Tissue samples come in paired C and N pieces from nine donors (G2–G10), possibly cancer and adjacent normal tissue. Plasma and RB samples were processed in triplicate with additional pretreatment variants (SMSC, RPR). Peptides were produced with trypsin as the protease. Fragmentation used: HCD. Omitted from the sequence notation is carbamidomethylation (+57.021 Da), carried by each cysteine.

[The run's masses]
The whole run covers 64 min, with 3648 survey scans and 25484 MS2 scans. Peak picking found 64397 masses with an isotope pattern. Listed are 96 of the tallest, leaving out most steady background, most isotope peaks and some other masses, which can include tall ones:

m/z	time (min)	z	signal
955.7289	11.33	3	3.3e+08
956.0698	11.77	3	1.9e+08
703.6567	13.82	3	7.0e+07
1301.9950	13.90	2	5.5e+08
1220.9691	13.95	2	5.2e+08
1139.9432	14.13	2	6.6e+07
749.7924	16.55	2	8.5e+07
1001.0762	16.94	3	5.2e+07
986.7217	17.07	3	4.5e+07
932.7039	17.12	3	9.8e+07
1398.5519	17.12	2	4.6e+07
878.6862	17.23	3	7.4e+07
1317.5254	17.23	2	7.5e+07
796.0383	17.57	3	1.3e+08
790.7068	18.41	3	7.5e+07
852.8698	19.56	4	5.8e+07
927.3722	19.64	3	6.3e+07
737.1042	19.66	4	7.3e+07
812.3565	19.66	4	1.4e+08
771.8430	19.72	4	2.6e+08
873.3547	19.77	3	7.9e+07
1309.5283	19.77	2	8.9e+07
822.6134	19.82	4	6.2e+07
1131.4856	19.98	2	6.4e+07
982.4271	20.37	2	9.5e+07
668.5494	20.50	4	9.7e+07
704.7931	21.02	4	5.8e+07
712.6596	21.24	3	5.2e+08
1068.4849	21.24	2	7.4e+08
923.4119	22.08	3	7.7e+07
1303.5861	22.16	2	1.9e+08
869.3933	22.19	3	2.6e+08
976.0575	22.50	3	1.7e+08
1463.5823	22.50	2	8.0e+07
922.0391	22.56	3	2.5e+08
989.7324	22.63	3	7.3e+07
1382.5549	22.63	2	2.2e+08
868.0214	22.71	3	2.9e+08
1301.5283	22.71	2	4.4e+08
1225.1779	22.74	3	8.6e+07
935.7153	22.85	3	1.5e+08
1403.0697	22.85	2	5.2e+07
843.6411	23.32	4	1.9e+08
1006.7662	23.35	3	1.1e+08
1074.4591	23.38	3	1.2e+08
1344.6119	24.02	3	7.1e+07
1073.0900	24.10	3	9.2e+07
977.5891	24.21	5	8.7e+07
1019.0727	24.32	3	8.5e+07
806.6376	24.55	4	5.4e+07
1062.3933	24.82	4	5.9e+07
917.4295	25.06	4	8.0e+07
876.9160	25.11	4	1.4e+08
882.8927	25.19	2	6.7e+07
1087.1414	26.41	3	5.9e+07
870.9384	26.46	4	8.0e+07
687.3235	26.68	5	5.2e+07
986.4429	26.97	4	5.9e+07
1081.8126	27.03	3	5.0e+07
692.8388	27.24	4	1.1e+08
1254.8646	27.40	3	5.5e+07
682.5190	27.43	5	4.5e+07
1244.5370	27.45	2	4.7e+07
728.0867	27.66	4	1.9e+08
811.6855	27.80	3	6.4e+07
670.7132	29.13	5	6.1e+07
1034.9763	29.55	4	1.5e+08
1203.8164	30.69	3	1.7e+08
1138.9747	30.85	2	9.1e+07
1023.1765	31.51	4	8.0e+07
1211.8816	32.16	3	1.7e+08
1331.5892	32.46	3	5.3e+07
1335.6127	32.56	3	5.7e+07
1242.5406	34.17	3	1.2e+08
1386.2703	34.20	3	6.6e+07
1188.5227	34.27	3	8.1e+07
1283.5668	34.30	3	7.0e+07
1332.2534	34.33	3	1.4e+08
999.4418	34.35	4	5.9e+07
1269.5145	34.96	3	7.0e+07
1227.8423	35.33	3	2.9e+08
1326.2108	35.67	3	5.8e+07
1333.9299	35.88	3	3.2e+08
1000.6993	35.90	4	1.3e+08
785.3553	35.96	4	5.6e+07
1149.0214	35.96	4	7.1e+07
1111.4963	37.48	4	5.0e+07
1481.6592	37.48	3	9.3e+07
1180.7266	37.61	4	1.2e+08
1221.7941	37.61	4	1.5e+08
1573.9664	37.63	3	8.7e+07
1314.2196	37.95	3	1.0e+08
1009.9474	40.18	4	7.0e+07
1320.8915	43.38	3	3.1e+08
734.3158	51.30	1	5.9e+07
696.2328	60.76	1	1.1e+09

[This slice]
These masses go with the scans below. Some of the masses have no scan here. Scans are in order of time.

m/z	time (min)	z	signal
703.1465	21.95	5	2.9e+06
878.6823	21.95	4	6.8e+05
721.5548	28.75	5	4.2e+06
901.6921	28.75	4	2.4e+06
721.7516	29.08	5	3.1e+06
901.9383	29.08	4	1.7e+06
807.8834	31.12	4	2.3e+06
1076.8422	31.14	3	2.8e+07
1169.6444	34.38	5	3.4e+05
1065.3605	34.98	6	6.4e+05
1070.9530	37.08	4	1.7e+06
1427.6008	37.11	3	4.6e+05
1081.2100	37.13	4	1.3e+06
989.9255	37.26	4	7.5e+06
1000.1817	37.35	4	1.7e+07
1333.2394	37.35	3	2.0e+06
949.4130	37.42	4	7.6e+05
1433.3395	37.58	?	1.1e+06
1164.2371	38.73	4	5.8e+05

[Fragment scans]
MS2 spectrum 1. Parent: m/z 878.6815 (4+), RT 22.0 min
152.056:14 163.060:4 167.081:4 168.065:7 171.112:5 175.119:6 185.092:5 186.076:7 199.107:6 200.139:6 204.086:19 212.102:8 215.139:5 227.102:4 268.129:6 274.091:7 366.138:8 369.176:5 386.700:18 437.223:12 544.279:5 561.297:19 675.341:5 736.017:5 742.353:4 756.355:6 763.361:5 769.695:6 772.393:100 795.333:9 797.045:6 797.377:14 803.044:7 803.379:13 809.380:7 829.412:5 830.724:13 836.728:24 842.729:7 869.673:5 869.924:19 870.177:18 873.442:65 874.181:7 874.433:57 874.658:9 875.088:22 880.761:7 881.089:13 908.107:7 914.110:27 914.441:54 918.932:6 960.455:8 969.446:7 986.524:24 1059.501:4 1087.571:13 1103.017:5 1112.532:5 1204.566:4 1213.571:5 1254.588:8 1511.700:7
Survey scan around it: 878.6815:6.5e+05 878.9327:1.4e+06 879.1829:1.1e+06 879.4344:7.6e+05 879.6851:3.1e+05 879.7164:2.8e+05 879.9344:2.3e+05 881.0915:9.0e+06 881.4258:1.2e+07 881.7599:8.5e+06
Rank 1: TPTSLHSHTSSTHHPEVTPTSTTTITPNPTSTR
Posterior probability: 90%
Fragment matches:
152.056 14 n/a
163.060 4 n/a
167.081 4 n/a
168.065 7 n/a
171.112 5 a2+
175.119 6 y1+
185.092 5 n/a
186.076 7 n/a
199.107 6 b2+
200.139 6 n/a
204.086 19 n/a
212.102 8 int(PN)
215.139 5 int(TI)
227.102 4 int(PE)
268.129 6 n/a
274.091 7 n/a
366.138 8 n/a
369.176 5 b4-H2O+
386.700 18 y7++
437.223 12 y8++
544.279 5 n/a
561.297 19 y5+
675.341 5 y6+
736.017 5 n/a
742.353 4 n/a
756.355 6 b14++
763.361 5 n/a
769.695 6 n/a
772.393 100 y7+
795.333 9 n/a
797.045 6 n/a
797.377 14 n/a
803.044 7 n/a
803.379 13 n/a
809.380 7 n/a
829.412 5 n/a
830.724 13 n/a
836.728 24 n/a
842.729 7 b24+++
869.673 5 n/a
869.924 19 n/a
870.177 18 n/a
873.442 65 y8+
874.181 7 precursor-H2O++++
874.433 57 n/a
874.658 9 n/a
875.088 22 n/a
880.761 7 n/a
881.089 13 n/a
908.107 7 n/a
914.110 27 b26+++
914.441 54 b26+++ iso1
918.932 6 b17++
960.455 8 b18-H2O++
969.446 7 n/a
986.524 24 y9+
1059.501 4 b20-H2O++
1087.571 13 y10+
1103.017 5 b21-H2O++
1112.532 5 n/a
1204.566 4 n/a
1213.571 5 n/a
1254.588 8 b24-H2O++
1511.700 7 b14+

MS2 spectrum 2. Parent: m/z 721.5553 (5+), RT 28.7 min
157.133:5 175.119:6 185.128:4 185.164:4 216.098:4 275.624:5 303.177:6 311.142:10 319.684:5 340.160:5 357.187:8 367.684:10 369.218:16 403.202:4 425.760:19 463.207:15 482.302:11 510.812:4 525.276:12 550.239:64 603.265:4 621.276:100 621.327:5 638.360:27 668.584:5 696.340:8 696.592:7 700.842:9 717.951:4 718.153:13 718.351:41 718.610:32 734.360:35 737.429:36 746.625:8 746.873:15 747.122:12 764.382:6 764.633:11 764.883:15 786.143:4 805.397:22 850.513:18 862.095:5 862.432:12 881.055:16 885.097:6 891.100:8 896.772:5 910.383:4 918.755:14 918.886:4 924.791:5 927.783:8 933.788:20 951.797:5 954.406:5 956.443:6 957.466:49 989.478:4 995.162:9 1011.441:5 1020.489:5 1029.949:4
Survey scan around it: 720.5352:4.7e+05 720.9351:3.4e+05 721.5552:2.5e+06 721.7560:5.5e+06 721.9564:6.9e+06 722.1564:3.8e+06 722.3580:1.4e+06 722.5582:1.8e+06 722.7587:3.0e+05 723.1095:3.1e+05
Rank 1: KNNPAIVIIGNNGQIHYDHQNDGASQALASCQR
Posterior probability: 99%
Fragment matches:
157.133 5 int(AI-CO)
175.119 6 y1+
185.128 4 int(AI)
185.164 4 n/a
216.098 4 int(SQ)
275.624 5 y4++
303.177 6 y2+
311.142 10 y5++
319.684 5 b6++
340.160 5 b3-NH3+
357.187 8 b3+
367.684 10 y6++
369.218 16 b7++
403.202 4 y7++
425.760 19 b8++
463.207 15 y3+
482.302 11 b9++
510.812 4 b10++
525.276 12 b5+
550.239 64 y4+
603.265 4 y5-H2O+
621.276 100 y5+
621.327 5 n/a
638.360 27 b6+
668.584 5 n/a
696.340 8 n/a
696.592 7 n/a
700.842 9 n/a
717.951 4 precursor-H2O^5
718.153 13 precursor-NH3^5
718.351 41 precursor-NH3^5 iso1
718.610 32 n/a
734.360 35 y6+
737.429 36 b7+
746.625 8 n/a
746.873 15 n/a
747.122 12 n/a
764.382 6 n/a
764.633 11 n/a
764.883 15 n/a
786.143 4 n/a
805.397 22 y7+
850.513 18 b8+
862.095 5 b24+++
862.432 12 b24+++ iso1
881.055 16 y24+++
885.097 6 n/a
891.100 8 b25+++
896.772 5 n/a
910.383 4 n/a
918.755 14 y25+++
918.886 4 n/a
924.791 5 n/a
927.783 8 n/a
933.788 20 b26+++
951.797 5 n/a
954.406 5 n/a
956.443 6 y26+++
957.466 49 b27+++
989.478 4 n/a
995.162 9 b28+++
1011.441 5 n/a
1020.489 5 y9+
1029.949 4 n/a

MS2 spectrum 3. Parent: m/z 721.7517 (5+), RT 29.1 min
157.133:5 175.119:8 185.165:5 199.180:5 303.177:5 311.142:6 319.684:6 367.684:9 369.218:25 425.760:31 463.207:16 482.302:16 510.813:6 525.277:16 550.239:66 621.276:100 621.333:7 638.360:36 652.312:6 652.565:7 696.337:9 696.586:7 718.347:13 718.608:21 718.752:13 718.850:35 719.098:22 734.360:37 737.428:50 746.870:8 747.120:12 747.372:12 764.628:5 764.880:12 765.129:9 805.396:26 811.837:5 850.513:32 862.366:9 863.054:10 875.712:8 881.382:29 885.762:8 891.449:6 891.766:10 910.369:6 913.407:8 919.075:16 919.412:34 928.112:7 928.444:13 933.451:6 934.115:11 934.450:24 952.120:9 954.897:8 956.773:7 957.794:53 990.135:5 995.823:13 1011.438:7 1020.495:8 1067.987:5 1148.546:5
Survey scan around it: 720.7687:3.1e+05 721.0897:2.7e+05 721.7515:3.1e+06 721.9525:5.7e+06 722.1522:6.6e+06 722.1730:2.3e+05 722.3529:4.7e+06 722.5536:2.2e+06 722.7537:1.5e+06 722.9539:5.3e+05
Compared with scan 2, the neutral mass is about 0.98 Da heavier. Recurring here: scan 2's y3+, y4+, y5+, y5++, y6+, y6++, y7+ and y9+. Shifted by that mass, divided by the ion's charge: scan 2's b26+++ to 934.115, b27+++ to 957.794, y24+++ to 881.382, y25+++ to 919.075, y26+++ to 956.773.
Rank 1: KNNPAIVIIGNN[Deamidated]GQIHYDHQNDGASQALASCQR
Posterior probability: 70%
Close rivals: KNNPAIVIIGN[Deamidated]NGQIHYDHQNDGASQALASCQR - 10%; KNNPAIVIIGNNGQIHYDHQN[Deamidated]DGASQALASCQR - 10%
Fragment matches, assuming the first:
157.133 5 n/a
175.119 8 y1+
185.165 5 n/a
199.180 5 n/a
303.177 5 y2+
311.142 6 y5++
319.684 6 b6++
367.684 9 y6++
369.218 25 b7++
425.760 31 b8++
463.207 16 y3+
482.302 16 b9++
510.813 6 b10++
525.277 16 b5+
550.239 66 y4+
621.276 100 y5+
621.333 7 b6-NH3+
638.360 36 b6+
652.312 6 n/a
652.565 7 n/a
696.337 9 n/a
696.586 7 n/a
718.347 13 precursor-NH3^5
718.608 21 n/a
718.752 13 n/a
718.850 35 n/a
719.098 22 n/a
734.360 37 y6+
737.428 50 b7+
746.870 8 n/a
747.120 12 n/a
747.372 12 n/a
764.628 5 n/a
764.880 12 n/a
765.129 9 n/a
805.396 26 y7+
811.837 5 n/a
850.513 32 b8+
862.366 9 n/a
863.054 10 n/a
875.712 8 n/a
881.382 29 y24+++
885.762 8 n/a
891.449 6 n/a
891.766 10 n/a
910.369 6 n/a
913.407 8 n/a
919.075 16 y25+++
919.412 34 y25+++ iso1
928.112 7 n/a
928.444 13 n/a
933.451 6 y8+
934.115 11 b26+++
934.450 24 b26+++ iso1
952.120 9 n/a
954.897 8 n/a
956.773 7 y26+++
957.794 53 b27+++
990.135 5 n/a
995.823 13 n/a
1011.438 7 n/a
1020.495 8 y9+
1067.987 5 n/a
1148.546 5 y11+

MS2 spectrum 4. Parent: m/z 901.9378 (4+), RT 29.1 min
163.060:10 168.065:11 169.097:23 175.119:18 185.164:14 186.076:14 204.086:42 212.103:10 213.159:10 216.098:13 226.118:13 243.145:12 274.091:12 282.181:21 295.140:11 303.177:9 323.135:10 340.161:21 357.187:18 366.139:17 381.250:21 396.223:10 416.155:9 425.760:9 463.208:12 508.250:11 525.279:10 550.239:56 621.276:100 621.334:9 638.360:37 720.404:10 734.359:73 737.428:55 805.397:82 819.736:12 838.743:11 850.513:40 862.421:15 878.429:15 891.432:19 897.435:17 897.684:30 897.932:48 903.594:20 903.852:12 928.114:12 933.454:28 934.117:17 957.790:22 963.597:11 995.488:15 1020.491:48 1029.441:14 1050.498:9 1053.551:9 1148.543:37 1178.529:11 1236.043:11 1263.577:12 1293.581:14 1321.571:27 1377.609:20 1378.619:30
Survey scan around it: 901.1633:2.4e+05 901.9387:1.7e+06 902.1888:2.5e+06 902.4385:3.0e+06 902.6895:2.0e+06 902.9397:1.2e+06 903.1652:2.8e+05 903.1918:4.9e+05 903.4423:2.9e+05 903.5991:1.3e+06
Relative to scan 2, this peptide measures about 0.98 Da heavier. Recurring here: that scan's y1+, y2+, y3+, y4+, y5+, y6+, y7+ and y9+. Shifted by that mass, divided by the ion's charge: scan 2's b24+++ to 862.421, b25+++ to 891.432, b26+++ to 934.117, b27+++ to 957.790, b28+++ to 995.488.
Rank 1: KNNPAIVIIGNN[Deamidated]GQIHYDHQNDGASQALASCQR
Posterior probability: 90%
Fragment matches:
163.060 10 n/a
168.065 11 n/a
169.097 23 int(PA)
175.119 18 y1+
185.164 14 int(IV-CO)
186.076 14 n/a
204.086 42 n/a
212.103 10 int(NP)
213.159 10 int(IV)
216.098 13 int(SQ)
226.118 13 b2-NH3+
243.145 12 b2+
274.091 12 n/a
282.181 21 int(PAI)
295.140 11 n/a
303.177 9 y2+
323.135 10 n/a
340.161 21 b3-NH3+
357.187 18 b3+
366.139 17 n/a
381.250 21 int(PAIV)
396.223 10 int(NPAI)
416.155 9 int(HYD)
425.760 9 b8++
463.208 12 y3+
508.250 11 b5-NH3+
525.279 10 b5+
550.239 56 y4+
621.276 100 y5+
621.334 9 b6-NH3+
638.360 37 b6+
720.404 10 b7-NH3+
734.359 73 y6+
737.428 55 b7+
805.397 82 y7+
819.736 12 b22+++
838.743 11 b23+++
850.513 40 b8+
862.421 15 b24+++
878.429 15 n/a
891.432 19 b25+++
897.435 17 precursor-H2O++++
897.684 30 precursor-NH3++++
897.932 48 precursor-NH3++++ iso1
903.594 20 n/a
903.852 12 n/a
928.114 12 n/a
933.454 28 y8+
934.117 17 b26+++
957.790 22 b27+++
963.597 11 b9+
995.488 15 b28+++
1020.491 48 y9+
1029.441 14 y18++
1050.498 9 n/a
1053.551 9 n/a
1148.543 37 y11+
1178.529 11 y21++
1236.043 11 y22++
1263.577 12 y12+
1293.581 14 n/a
1321.571 27 y24++
1377.609 20 y13+
1378.619 30 y13+ iso1

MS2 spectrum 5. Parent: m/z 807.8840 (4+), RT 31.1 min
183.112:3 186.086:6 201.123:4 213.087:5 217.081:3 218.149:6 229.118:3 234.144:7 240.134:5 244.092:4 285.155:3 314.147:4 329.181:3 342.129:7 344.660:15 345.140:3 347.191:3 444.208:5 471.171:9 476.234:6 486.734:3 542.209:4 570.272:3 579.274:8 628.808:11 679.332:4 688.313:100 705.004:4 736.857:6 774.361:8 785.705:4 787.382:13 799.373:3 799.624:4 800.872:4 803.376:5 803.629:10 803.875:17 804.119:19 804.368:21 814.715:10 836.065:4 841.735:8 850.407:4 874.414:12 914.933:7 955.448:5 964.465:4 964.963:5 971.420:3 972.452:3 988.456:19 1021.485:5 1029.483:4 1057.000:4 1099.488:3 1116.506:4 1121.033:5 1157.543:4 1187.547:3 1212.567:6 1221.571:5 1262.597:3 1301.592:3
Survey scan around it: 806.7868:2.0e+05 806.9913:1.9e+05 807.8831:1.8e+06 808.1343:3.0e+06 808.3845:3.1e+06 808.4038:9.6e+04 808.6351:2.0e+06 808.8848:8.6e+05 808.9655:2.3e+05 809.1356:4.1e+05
Rank 1: QKQEEESLGQVTDQVEVNAQNSVPDEEAK
Posterior probability: 99%
Fragment matches:
183.112 3 n/a
186.086 6 int(GQ)
201.123 4 y2-NH3+
213.087 5 int(PD)
217.081 3 int(ES)
218.149 6 y2+
229.118 3 int(VE)
234.144 7 n/a
240.134 5 b2-NH3+
244.092 4 int(DQ)
285.155 3 int(GQV)
314.147 4 int(NAQ)
329.181 3 y3-H2O+
342.129 7 int(PDE)
344.660 15 y6++
345.140 3 int(TDQ)
347.191 3 y3+
444.208 5 int(QVTD)
471.171 9 int(PDEE)
476.234 6 y4+
486.734 3 b8++
542.209 4 int(PDEEA)
570.272 3 b10-H2O++
579.274 8 b10++
628.808 11 b11++
679.332 4 b12++
688.313 100 y6+
705.004 4 n/a
736.857 6 n/a
774.361 8 n/a
785.705 4 n/a
787.382 13 y7+
799.373 3 n/a
799.624 4 n/a
800.872 4 b14++
803.376 5 precursor-H2O++++
803.629 10 precursor-NH3++++
803.875 17 precursor-NH3++++ iso1
804.119 19 precursor-NH3++++ iso2
804.368 21 precursor-NH3++++ iso3
814.715 10 n/a
836.065 4 n/a
841.735 8 n/a
850.407 4 b15++
874.414 12 y8+
914.933 7 b16++
955.448 5 n/a
964.465 4 b17++
964.963 5 b17++ iso1
971.420 3 n/a
972.452 3 b8+
988.456 19 y9+
1021.485 5 b18++
1029.483 4 b9+
1057.000 4 b19++
1099.488 3 y10-NH3+
1116.506 4 y10+
1121.033 5 b20++
1157.543 4 b10+
1187.547 3 y11+
1212.567 6 b22-H2O++
1221.571 5 b22++
1262.597 3 b23-NH3++
1301.592 3 y12+

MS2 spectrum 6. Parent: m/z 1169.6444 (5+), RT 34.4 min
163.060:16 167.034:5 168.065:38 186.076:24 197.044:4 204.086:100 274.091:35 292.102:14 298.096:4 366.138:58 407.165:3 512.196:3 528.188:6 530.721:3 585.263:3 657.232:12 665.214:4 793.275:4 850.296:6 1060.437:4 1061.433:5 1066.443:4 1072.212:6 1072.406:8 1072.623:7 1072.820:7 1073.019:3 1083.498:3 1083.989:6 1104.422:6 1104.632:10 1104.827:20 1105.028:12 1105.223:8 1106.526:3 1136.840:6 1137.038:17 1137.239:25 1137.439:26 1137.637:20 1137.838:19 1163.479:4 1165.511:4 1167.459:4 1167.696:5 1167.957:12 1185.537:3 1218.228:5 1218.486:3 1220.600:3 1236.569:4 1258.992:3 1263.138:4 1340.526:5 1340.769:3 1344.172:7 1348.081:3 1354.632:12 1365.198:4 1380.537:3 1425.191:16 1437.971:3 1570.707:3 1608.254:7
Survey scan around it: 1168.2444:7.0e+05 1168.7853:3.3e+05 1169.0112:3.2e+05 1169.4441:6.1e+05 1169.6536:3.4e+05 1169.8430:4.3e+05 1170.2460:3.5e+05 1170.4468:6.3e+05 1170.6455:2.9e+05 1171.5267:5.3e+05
Rank 1: unassigned

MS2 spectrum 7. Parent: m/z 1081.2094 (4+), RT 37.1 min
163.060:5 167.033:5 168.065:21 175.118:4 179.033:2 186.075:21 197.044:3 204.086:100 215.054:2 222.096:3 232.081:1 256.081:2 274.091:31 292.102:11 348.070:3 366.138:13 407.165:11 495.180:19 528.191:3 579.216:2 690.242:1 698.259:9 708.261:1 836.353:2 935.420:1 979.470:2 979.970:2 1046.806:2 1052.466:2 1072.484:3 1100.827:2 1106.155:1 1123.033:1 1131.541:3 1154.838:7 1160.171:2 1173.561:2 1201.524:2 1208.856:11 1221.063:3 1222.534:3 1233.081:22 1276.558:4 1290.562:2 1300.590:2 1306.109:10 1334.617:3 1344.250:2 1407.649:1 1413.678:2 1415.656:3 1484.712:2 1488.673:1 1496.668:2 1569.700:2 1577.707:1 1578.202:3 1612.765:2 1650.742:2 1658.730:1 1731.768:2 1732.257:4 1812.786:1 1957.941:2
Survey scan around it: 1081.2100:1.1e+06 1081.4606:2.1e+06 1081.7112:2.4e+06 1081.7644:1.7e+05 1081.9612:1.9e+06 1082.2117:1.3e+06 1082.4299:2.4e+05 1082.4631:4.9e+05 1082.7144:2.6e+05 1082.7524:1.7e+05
Rank 1: TN[Glycan:HexNAc4Hex5Fuc1NeuAc1]STFVQALVEHVKEECDR
Posterior probability: 90%
Fragment matches:
163.060 5 n/a
167.033 5 n/a
168.065 21 oxonium HexNAc-2H2O
175.118 4 y1+
179.033 2 n/a
186.075 21 oxonium HexNAc-H2O
197.044 3 n/a
204.086 100 oxonium HexNAc
215.054 2 n/a
222.096 3 n/a
232.081 1 n/a
256.081 2 n/a
274.091 31 oxonium NeuAc-H2O
292.102 11 oxonium NeuAc
348.070 3 n/a
366.138 13 oxonium HexHexNAc
407.165 11 n/a
495.180 19 n/a
528.191 3 oxonium Hex2HexNAc
579.216 2 y4+
690.242 1 y5-H2O+
698.259 9 n/a
708.261 1 y5+
836.353 2 y6+
935.420 1 y7+
979.470 2 n/a
979.970 2 n/a
1046.806 2 n/a
1052.466 2 n/a
1072.484 3 y8+
1100.827 2 n/a
1106.155 1 n/a
1123.033 1 n/a
1131.541 3 Y0++
1154.838 7 n/a
1160.171 2 n/a
1173.561 2 n/a
1201.524 2 y9+
1208.856 11 n/a
1221.063 3 n/a
1222.534 3 n/a
1233.081 22 Y1++
1276.558 4 n/a
1290.562 2 n/a
1300.590 2 y10+
1306.109 10 Y1+Fuc++
1334.617 3 Y2++
1344.250 2 n/a
1407.649 1 Y2+Fuc++
1413.678 2 y11+
1415.656 3 Y3++
1484.712 2 y12+
1488.673 1 n/a
1496.668 2 Y4++
1569.700 2 n/a
1577.707 1 Y5++
1578.202 3 Y5++ iso1
1612.765 2 y13+
1650.742 2 n/a
1658.730 1 n/a
1731.768 2 n/a
1732.257 4 n/a
1812.786 1 n/a
1957.941 2 n/a

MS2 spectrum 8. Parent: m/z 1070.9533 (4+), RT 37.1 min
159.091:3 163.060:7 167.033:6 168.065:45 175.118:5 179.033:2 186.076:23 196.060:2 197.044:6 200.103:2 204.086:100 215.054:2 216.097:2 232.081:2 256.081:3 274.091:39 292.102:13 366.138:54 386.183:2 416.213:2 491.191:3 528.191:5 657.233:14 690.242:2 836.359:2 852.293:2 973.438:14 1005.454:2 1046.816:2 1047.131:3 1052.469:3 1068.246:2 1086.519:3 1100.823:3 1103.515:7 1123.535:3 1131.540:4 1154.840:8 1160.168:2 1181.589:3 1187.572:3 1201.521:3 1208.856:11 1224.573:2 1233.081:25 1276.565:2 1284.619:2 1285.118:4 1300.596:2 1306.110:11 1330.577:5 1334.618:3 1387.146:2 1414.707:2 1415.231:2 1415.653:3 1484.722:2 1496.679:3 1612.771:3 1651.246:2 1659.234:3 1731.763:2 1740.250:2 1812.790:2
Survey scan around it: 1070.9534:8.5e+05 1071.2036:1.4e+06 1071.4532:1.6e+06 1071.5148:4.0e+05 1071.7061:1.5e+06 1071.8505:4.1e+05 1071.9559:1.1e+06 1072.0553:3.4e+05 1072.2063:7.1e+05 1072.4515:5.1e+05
Rank 1: TN[Glycan:HexNAc3Hex6Fuc1NeuAc1]STFVQALVEHVKEECDR
Posterior probability: 90%
Fragment matches:
159.091 3 n/a
163.060 7 n/a
167.033 6 n/a
168.065 45 oxonium HexNAc-2H2O
175.118 5 y1+
179.033 2 n/a
186.076 23 oxonium HexNAc-H2O
196.060 2 n/a
197.044 6 n/a
200.103 2 int(QA)
204.086 100 oxonium HexNAc
215.054 2 n/a
216.097 2 b2+
232.081 2 n/a
256.081 3 n/a
274.091 39 oxonium NeuAc-H2O
292.102 13 oxonium NeuAc
366.138 54 oxonium HexHexNAc
386.183 2 n/a
416.213 2 n/a
491.191 3 n/a
528.191 5 oxonium Hex2HexNAc
657.233 14 oxonium HexHexNAcNeuAc
690.242 2 y5-H2O+
836.359 2 y6+
852.293 2 n/a
973.438 14 n/a
1005.454 2 n/a
1046.816 2 n/a
1047.131 3 n/a
1052.469 3 n/a
1068.246 2 n/a
1086.519 3 n/a
1100.823 3 n/a
1103.515 7 n/a
1123.535 3 n/a
1131.540 4 Y0++
1154.840 8 n/a
1160.168 2 n/a
1181.589 3 n/a
1187.572 3 n/a
1201.521 3 y9+
1208.856 11 n/a
1224.573 2 n/a
1233.081 25 Y1++
1276.565 2 n/a
1284.619 2 n/a
1285.118 4 n/a
1300.596 2 y10+
1306.110 11 Y1+Fuc++
1330.577 5 n/a
1334.618 3 Y2++
1387.146 2 n/a
1414.707 2 n/a
1415.231 2 n/a
1415.653 3 Y3++
1484.722 2 y12+
1496.679 3 Y4++
1612.771 3 y13+
1651.246 2 n/a
1659.234 3 n/a
1731.763 2 n/a
1740.250 2 n/a
1812.790 2 n/a

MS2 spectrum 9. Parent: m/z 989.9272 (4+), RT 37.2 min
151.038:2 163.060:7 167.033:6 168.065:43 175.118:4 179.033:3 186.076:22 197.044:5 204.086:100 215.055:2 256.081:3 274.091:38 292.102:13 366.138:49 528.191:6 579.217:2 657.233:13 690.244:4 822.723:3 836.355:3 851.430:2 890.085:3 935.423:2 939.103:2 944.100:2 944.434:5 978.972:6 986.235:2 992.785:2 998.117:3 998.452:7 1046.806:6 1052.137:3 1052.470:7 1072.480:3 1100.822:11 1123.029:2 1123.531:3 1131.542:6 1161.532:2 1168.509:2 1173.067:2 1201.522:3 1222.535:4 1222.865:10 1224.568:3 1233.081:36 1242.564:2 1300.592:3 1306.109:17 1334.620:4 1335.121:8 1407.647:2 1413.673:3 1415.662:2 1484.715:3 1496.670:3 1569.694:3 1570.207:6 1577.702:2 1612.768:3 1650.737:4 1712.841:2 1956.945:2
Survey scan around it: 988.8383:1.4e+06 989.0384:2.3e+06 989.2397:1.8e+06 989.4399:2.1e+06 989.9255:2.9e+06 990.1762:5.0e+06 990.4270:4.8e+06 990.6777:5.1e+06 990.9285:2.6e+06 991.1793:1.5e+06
Rank 1: TN[Glycan:HexNAc3Hex4Fuc1NeuAc1]STFVQALVEHVKEECDR
Posterior probability: 90%
Fragment matches:
151.038 2 n/a
163.060 7 n/a
167.033 6 n/a
168.065 43 oxonium HexNAc-2H2O
175.118 4 y1+
179.033 3 n/a
186.076 22 oxonium HexNAc-H2O
197.044 5 n/a
204.086 100 oxonium HexNAc
215.055 2 n/a
256.081 3 n/a
274.091 38 oxonium NeuAc-H2O
292.102 13 oxonium NeuAc
366.138 49 oxonium HexHexNAc
528.191 6 oxonium Hex2HexNAc
579.217 2 y4+
657.233 13 oxonium HexHexNAcNeuAc
690.244 4 y5-H2O+
822.723 3 n/a
836.355 3 y6+
851.430 2 n/a
890.085 3 Y2+++
935.423 2 y7+
939.103 2 n/a
944.100 2 Y3+++
944.434 5 Y3+++ iso1
978.972 6 n/a
986.235 2 n/a
992.785 2 n/a
998.117 3 Y4+++
998.452 7 Y4+++ iso1
1046.806 6 n/a
1052.137 3 Y5+++
1052.470 7 Y5+++ iso1
1072.480 3 y8+
1100.822 11 n/a
1123.029 2 n/a
1123.531 3 n/a
1131.542 6 Y0++
1161.532 2 n/a
1168.509 2 n/a
1173.067 2 n/a
1201.522 3 y9+
1222.535 4 n/a
1222.865 10 n/a
1224.568 3 n/a
1233.081 36 Y1++
1242.564 2 n/a
1300.592 3 y10+
1306.109 17 Y1+Fuc++
1334.620 4 Y2++
1335.121 8 Y2++ iso1
1407.647 2 Y2+Fuc++
1413.673 3 y11+
1415.662 2 n/a
1484.715 3 y12+
1496.670 3 Y4++
1569.694 3 n/a
1570.207 6 n/a
1577.702 2 Y5++
1612.768 3 y13+
1650.737 4 n/a
1712.841 2 n/a
1956.945 2 n/a

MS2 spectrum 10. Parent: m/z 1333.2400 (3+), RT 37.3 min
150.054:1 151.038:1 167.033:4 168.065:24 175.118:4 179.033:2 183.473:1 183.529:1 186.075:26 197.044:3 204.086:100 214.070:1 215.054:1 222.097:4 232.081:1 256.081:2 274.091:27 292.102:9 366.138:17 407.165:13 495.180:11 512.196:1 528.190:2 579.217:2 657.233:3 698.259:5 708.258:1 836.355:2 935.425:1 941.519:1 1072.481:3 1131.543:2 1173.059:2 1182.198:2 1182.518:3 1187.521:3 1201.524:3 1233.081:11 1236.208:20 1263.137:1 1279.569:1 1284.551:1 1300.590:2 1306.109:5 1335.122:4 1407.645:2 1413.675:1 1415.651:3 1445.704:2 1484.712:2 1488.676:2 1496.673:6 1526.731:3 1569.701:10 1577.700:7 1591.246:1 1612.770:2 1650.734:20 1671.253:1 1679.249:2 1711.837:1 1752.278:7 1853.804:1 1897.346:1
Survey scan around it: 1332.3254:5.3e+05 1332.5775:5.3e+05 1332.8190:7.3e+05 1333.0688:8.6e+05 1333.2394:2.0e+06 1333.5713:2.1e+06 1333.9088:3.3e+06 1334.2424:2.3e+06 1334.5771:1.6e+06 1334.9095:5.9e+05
Rank 1: TN[Glycan:HexNAc4Hex3Fuc1NeuAc1]STFVQALVEHVKEECDR
Posterior probability: 90%
Fragment matches:
150.054 1 n/a
151.038 1 n/a
167.033 4 n/a
168.065 24 oxonium HexNAc-2H2O
175.118 4 y1+
179.033 2 n/a
183.473 1 n/a
183.529 1 n/a
186.075 26 oxonium HexNAc-H2O
197.044 3 n/a
204.086 100 oxonium HexNAc
214.070 1 n/a
215.054 1 n/a
222.097 4 n/a
232.081 1 n/a
256.081 2 n/a
274.091 27 oxonium NeuAc-H2O
292.102 9 oxonium NeuAc
366.138 17 oxonium HexHexNAc
407.165 13 n/a
495.180 11 n/a
512.196 1 oxonium HexHexNAcFuc
528.190 2 oxonium Hex2HexNAc
579.217 2 y4+
657.233 3 oxonium HexHexNAcNeuAc
698.259 5 n/a
708.258 1 y5+
836.355 2 y6+
935.425 1 y7+
941.519 1 n/a
1072.481 3 y8+
1131.543 2 Y0++
1173.059 2 n/a
1182.198 2 n/a
1182.518 3 n/a
1187.521 3 n/a
1201.524 3 y9+
1233.081 11 Y1++
1236.208 20 n/a
1263.137 1 n/a
1279.569 1 n/a
1284.551 1 n/a
1300.590 2 y10+
1306.109 5 Y1+Fuc++
1335.122 4 n/a
1407.645 2 Y2+Fuc++
1413.675 1 y11+
1415.651 3 Y3++
1445.704 2 n/a
1484.712 2 y12+
1488.676 2 n/a
1496.673 6 Y4++
1526.731 3 n/a
1569.701 10 n/a
1577.700 7 Y5++
1591.246 1 n/a
1612.770 2 y13+
1650.734 20 n/a
1671.253 1 n/a
1679.249 2 n/a
1711.837 1 y14+
1752.278 7 n/a
1853.804 1 n/a
1897.346 1 n/a

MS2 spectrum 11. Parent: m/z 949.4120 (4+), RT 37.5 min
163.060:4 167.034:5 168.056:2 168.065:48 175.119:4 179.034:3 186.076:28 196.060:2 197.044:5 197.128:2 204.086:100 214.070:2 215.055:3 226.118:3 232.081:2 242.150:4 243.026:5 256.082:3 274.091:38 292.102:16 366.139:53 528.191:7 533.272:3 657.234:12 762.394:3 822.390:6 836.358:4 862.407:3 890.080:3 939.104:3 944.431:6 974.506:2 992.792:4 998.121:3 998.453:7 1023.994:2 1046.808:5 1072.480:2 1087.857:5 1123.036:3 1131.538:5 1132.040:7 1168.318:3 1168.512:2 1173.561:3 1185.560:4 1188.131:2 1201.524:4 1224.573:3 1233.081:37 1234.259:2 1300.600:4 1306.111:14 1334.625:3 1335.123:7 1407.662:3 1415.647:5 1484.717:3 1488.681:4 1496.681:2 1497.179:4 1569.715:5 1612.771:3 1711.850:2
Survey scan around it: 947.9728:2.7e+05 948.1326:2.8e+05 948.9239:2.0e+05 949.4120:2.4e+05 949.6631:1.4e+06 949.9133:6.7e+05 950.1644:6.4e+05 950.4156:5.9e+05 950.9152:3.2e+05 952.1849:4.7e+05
Rank 1: TN[Glycan:HexNAc3Hex3Fuc1NeuAc1]STFVQALVEHVKEECDR
Posterior probability: 90%
Fragment matches:
163.060 4 n/a
167.034 5 n/a
168.056 2 n/a
168.065 48 oxonium HexNAc-2H2O
175.119 4 y1+
179.034 3 n/a
186.076 28 oxonium HexNAc-H2O
196.060 2 n/a
197.044 5 n/a
197.128 2 n/a
204.086 100 oxonium HexNAc
214.070 2 n/a
215.055 3 n/a
226.118 3 n/a
232.081 2 n/a
242.150 4 n/a
243.026 5 n/a
256.082 3 n/a
274.091 38 oxonium NeuAc-H2O
292.102 16 oxonium NeuAc
366.139 53 oxonium HexHexNAc
528.191 7 oxonium Hex2HexNAc
533.272 3 n/a
657.234 12 oxonium HexHexNAcNeuAc
762.394 3 n/a
822.390 6 Y1+++
836.358 4 y6+
862.407 3 n/a
890.080 3 Y2+++
939.104 3 n/a
944.431 6 n/a
974.506 2 n/a
992.792 4 n/a
998.121 3 Y4+++
998.453 7 Y4+++ iso1
1023.994 2 y17++
1046.808 5 n/a
1072.480 2 y8+
1087.857 5 n/a
1123.036 3 n/a
1131.538 5 Y0++
1132.040 7 Y0++ iso1
1168.318 3 n/a
1168.512 2 n/a
1173.561 3 b11-NH3+
1185.560 4 n/a
1188.131 2 n/a
1201.524 4 y9+
1224.573 3 n/a
1233.081 37 Y1++
1234.259 2 n/a
1300.600 4 y10+
1306.111 14 Y1+Fuc++
1334.625 3 Y2++
1335.123 7 Y2++ iso1
1407.662 3 Y2+Fuc++
1415.647 5 Y3++
1484.717 3 y12+
1488.681 4 n/a
1496.681 2 Y4++
1497.179 4 Y4++ iso1
1569.715 5 n/a
1612.771 3 y13+
1711.850 2 y14+

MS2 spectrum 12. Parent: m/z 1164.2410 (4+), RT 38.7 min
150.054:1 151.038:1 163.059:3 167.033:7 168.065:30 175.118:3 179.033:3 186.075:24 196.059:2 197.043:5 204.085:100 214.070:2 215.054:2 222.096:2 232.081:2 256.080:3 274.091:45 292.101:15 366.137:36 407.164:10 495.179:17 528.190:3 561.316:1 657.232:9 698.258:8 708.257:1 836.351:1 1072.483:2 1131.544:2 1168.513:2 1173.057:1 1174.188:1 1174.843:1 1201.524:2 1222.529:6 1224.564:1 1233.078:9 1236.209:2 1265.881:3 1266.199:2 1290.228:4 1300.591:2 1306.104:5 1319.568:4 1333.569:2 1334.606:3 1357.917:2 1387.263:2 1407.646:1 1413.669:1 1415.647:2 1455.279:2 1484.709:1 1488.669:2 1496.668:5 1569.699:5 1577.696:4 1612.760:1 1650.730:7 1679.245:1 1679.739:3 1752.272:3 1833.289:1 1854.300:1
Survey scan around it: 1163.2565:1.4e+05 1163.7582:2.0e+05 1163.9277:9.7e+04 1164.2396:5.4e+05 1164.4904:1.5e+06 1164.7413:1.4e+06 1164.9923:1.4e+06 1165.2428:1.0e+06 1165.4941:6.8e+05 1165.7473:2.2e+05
Rank 1: TN[Glycan:HexNAc5Hex4Fuc1NeuAc2]STFVQALVEHVKEECDR
Posterior probability: 90%
Fragment matches:
150.054 1 n/a
151.038 1 n/a
163.059 3 n/a
167.033 7 n/a
168.065 30 oxonium HexNAc-2H2O
175.118 3 y1+
179.033 3 n/a
186.075 24 oxonium HexNAc-H2O
196.059 2 n/a
197.043 5 n/a
204.085 100 oxonium HexNAc
214.070 2 n/a
215.054 2 n/a
222.096 2 n/a
232.081 2 n/a
256.080 3 n/a
274.091 45 oxonium NeuAc-H2O
292.101 15 oxonium NeuAc
366.137 36 oxonium HexHexNAc
407.164 10 n/a
495.179 17 n/a
528.190 3 oxonium Hex2HexNAc
561.316 1 n/a
657.232 9 oxonium HexHexNAcNeuAc
698.258 8 n/a
708.257 1 y5+
836.351 1 y6+
1072.483 2 y8+
1131.544 2 Y0++
1168.513 2 n/a
1173.057 1 n/a
1174.188 1 n/a
1174.843 1 n/a
1201.524 2 y9+
1222.529 6 n/a
1224.564 1 n/a
1233.078 9 Y1++
1236.209 2 n/a
1265.881 3 n/a
1266.199 2 n/a
1290.228 4 n/a
1300.591 2 y10+
1306.104 5 Y1+Fuc++
1319.568 4 n/a
1333.569 2 n/a
1334.606 3 Y2++
1357.917 2 n/a
1387.263 2 n/a
1407.646 1 Y2+Fuc++
1413.669 1 y11+
1415.647 2 Y3++
1455.279 2 n/a
1484.709 1 y12+
1488.669 2 n/a
1496.668 5 Y4++
1569.699 5 n/a
1577.696 4 Y5++
1612.760 1 y13+
1650.730 7 n/a
1679.245 1 n/a
1679.739 3 n/a
1752.272 3 n/a
1833.289 1 n/a
1854.300 1 n/a

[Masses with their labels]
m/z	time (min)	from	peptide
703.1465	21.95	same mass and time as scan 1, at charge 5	TPTSLHSHTSSTHHPEVTPTSTTTITPNPTSTR
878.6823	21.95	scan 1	TPTSLHSHTSSTHHPEVTPTSTTTITPNPTSTR
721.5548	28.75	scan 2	KNNPAIVIIGNNGQIHYDHQNDGASQALASCQR
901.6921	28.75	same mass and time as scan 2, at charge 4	KNNPAIVIIGNNGQIHYDHQNDGASQALASCQR
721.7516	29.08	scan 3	KNNPAIVIIGNN[Deamidated]GQIHYDHQNDGASQALASCQR (site uncertain)
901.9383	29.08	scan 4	KNNPAIVIIGNN[Deamidated]GQIHYDHQNDGASQALASCQR
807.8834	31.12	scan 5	QKQEEESLGQVTDQVEVNAQNSVPDEEAK
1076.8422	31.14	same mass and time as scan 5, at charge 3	QKQEEESLGQVTDQVEVNAQNSVPDEEAK
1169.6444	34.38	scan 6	unknown
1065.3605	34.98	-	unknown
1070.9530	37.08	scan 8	TN[Glycan:HexNAc3Hex6Fuc1NeuAc1]STFVQALVEHVKEECDR
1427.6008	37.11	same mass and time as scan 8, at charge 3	TN[Glycan:HexNAc3Hex6Fuc1NeuAc1]STFVQALVEHVKEECDR
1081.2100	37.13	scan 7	TN[Glycan:HexNAc4Hex5Fuc1NeuAc1]STFVQALVEHVKEECDR
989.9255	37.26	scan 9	TN[Glycan:HexNAc3Hex4Fuc1NeuAc1]STFVQALVEHVKEECDR
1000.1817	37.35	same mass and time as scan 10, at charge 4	TN[Glycan:HexNAc4Hex3Fuc1NeuAc1]STFVQALVEHVKEECDR
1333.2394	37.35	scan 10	TN[Glycan:HexNAc4Hex3Fuc1NeuAc1]STFVQALVEHVKEECDR
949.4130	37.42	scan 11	TN[Glycan:HexNAc3Hex3Fuc1NeuAc1]STFVQALVEHVKEECDR
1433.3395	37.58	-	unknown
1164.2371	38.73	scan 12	TN[Glycan:HexNAc5Hex4Fuc1NeuAc2]STFVQALVEHVKEECDR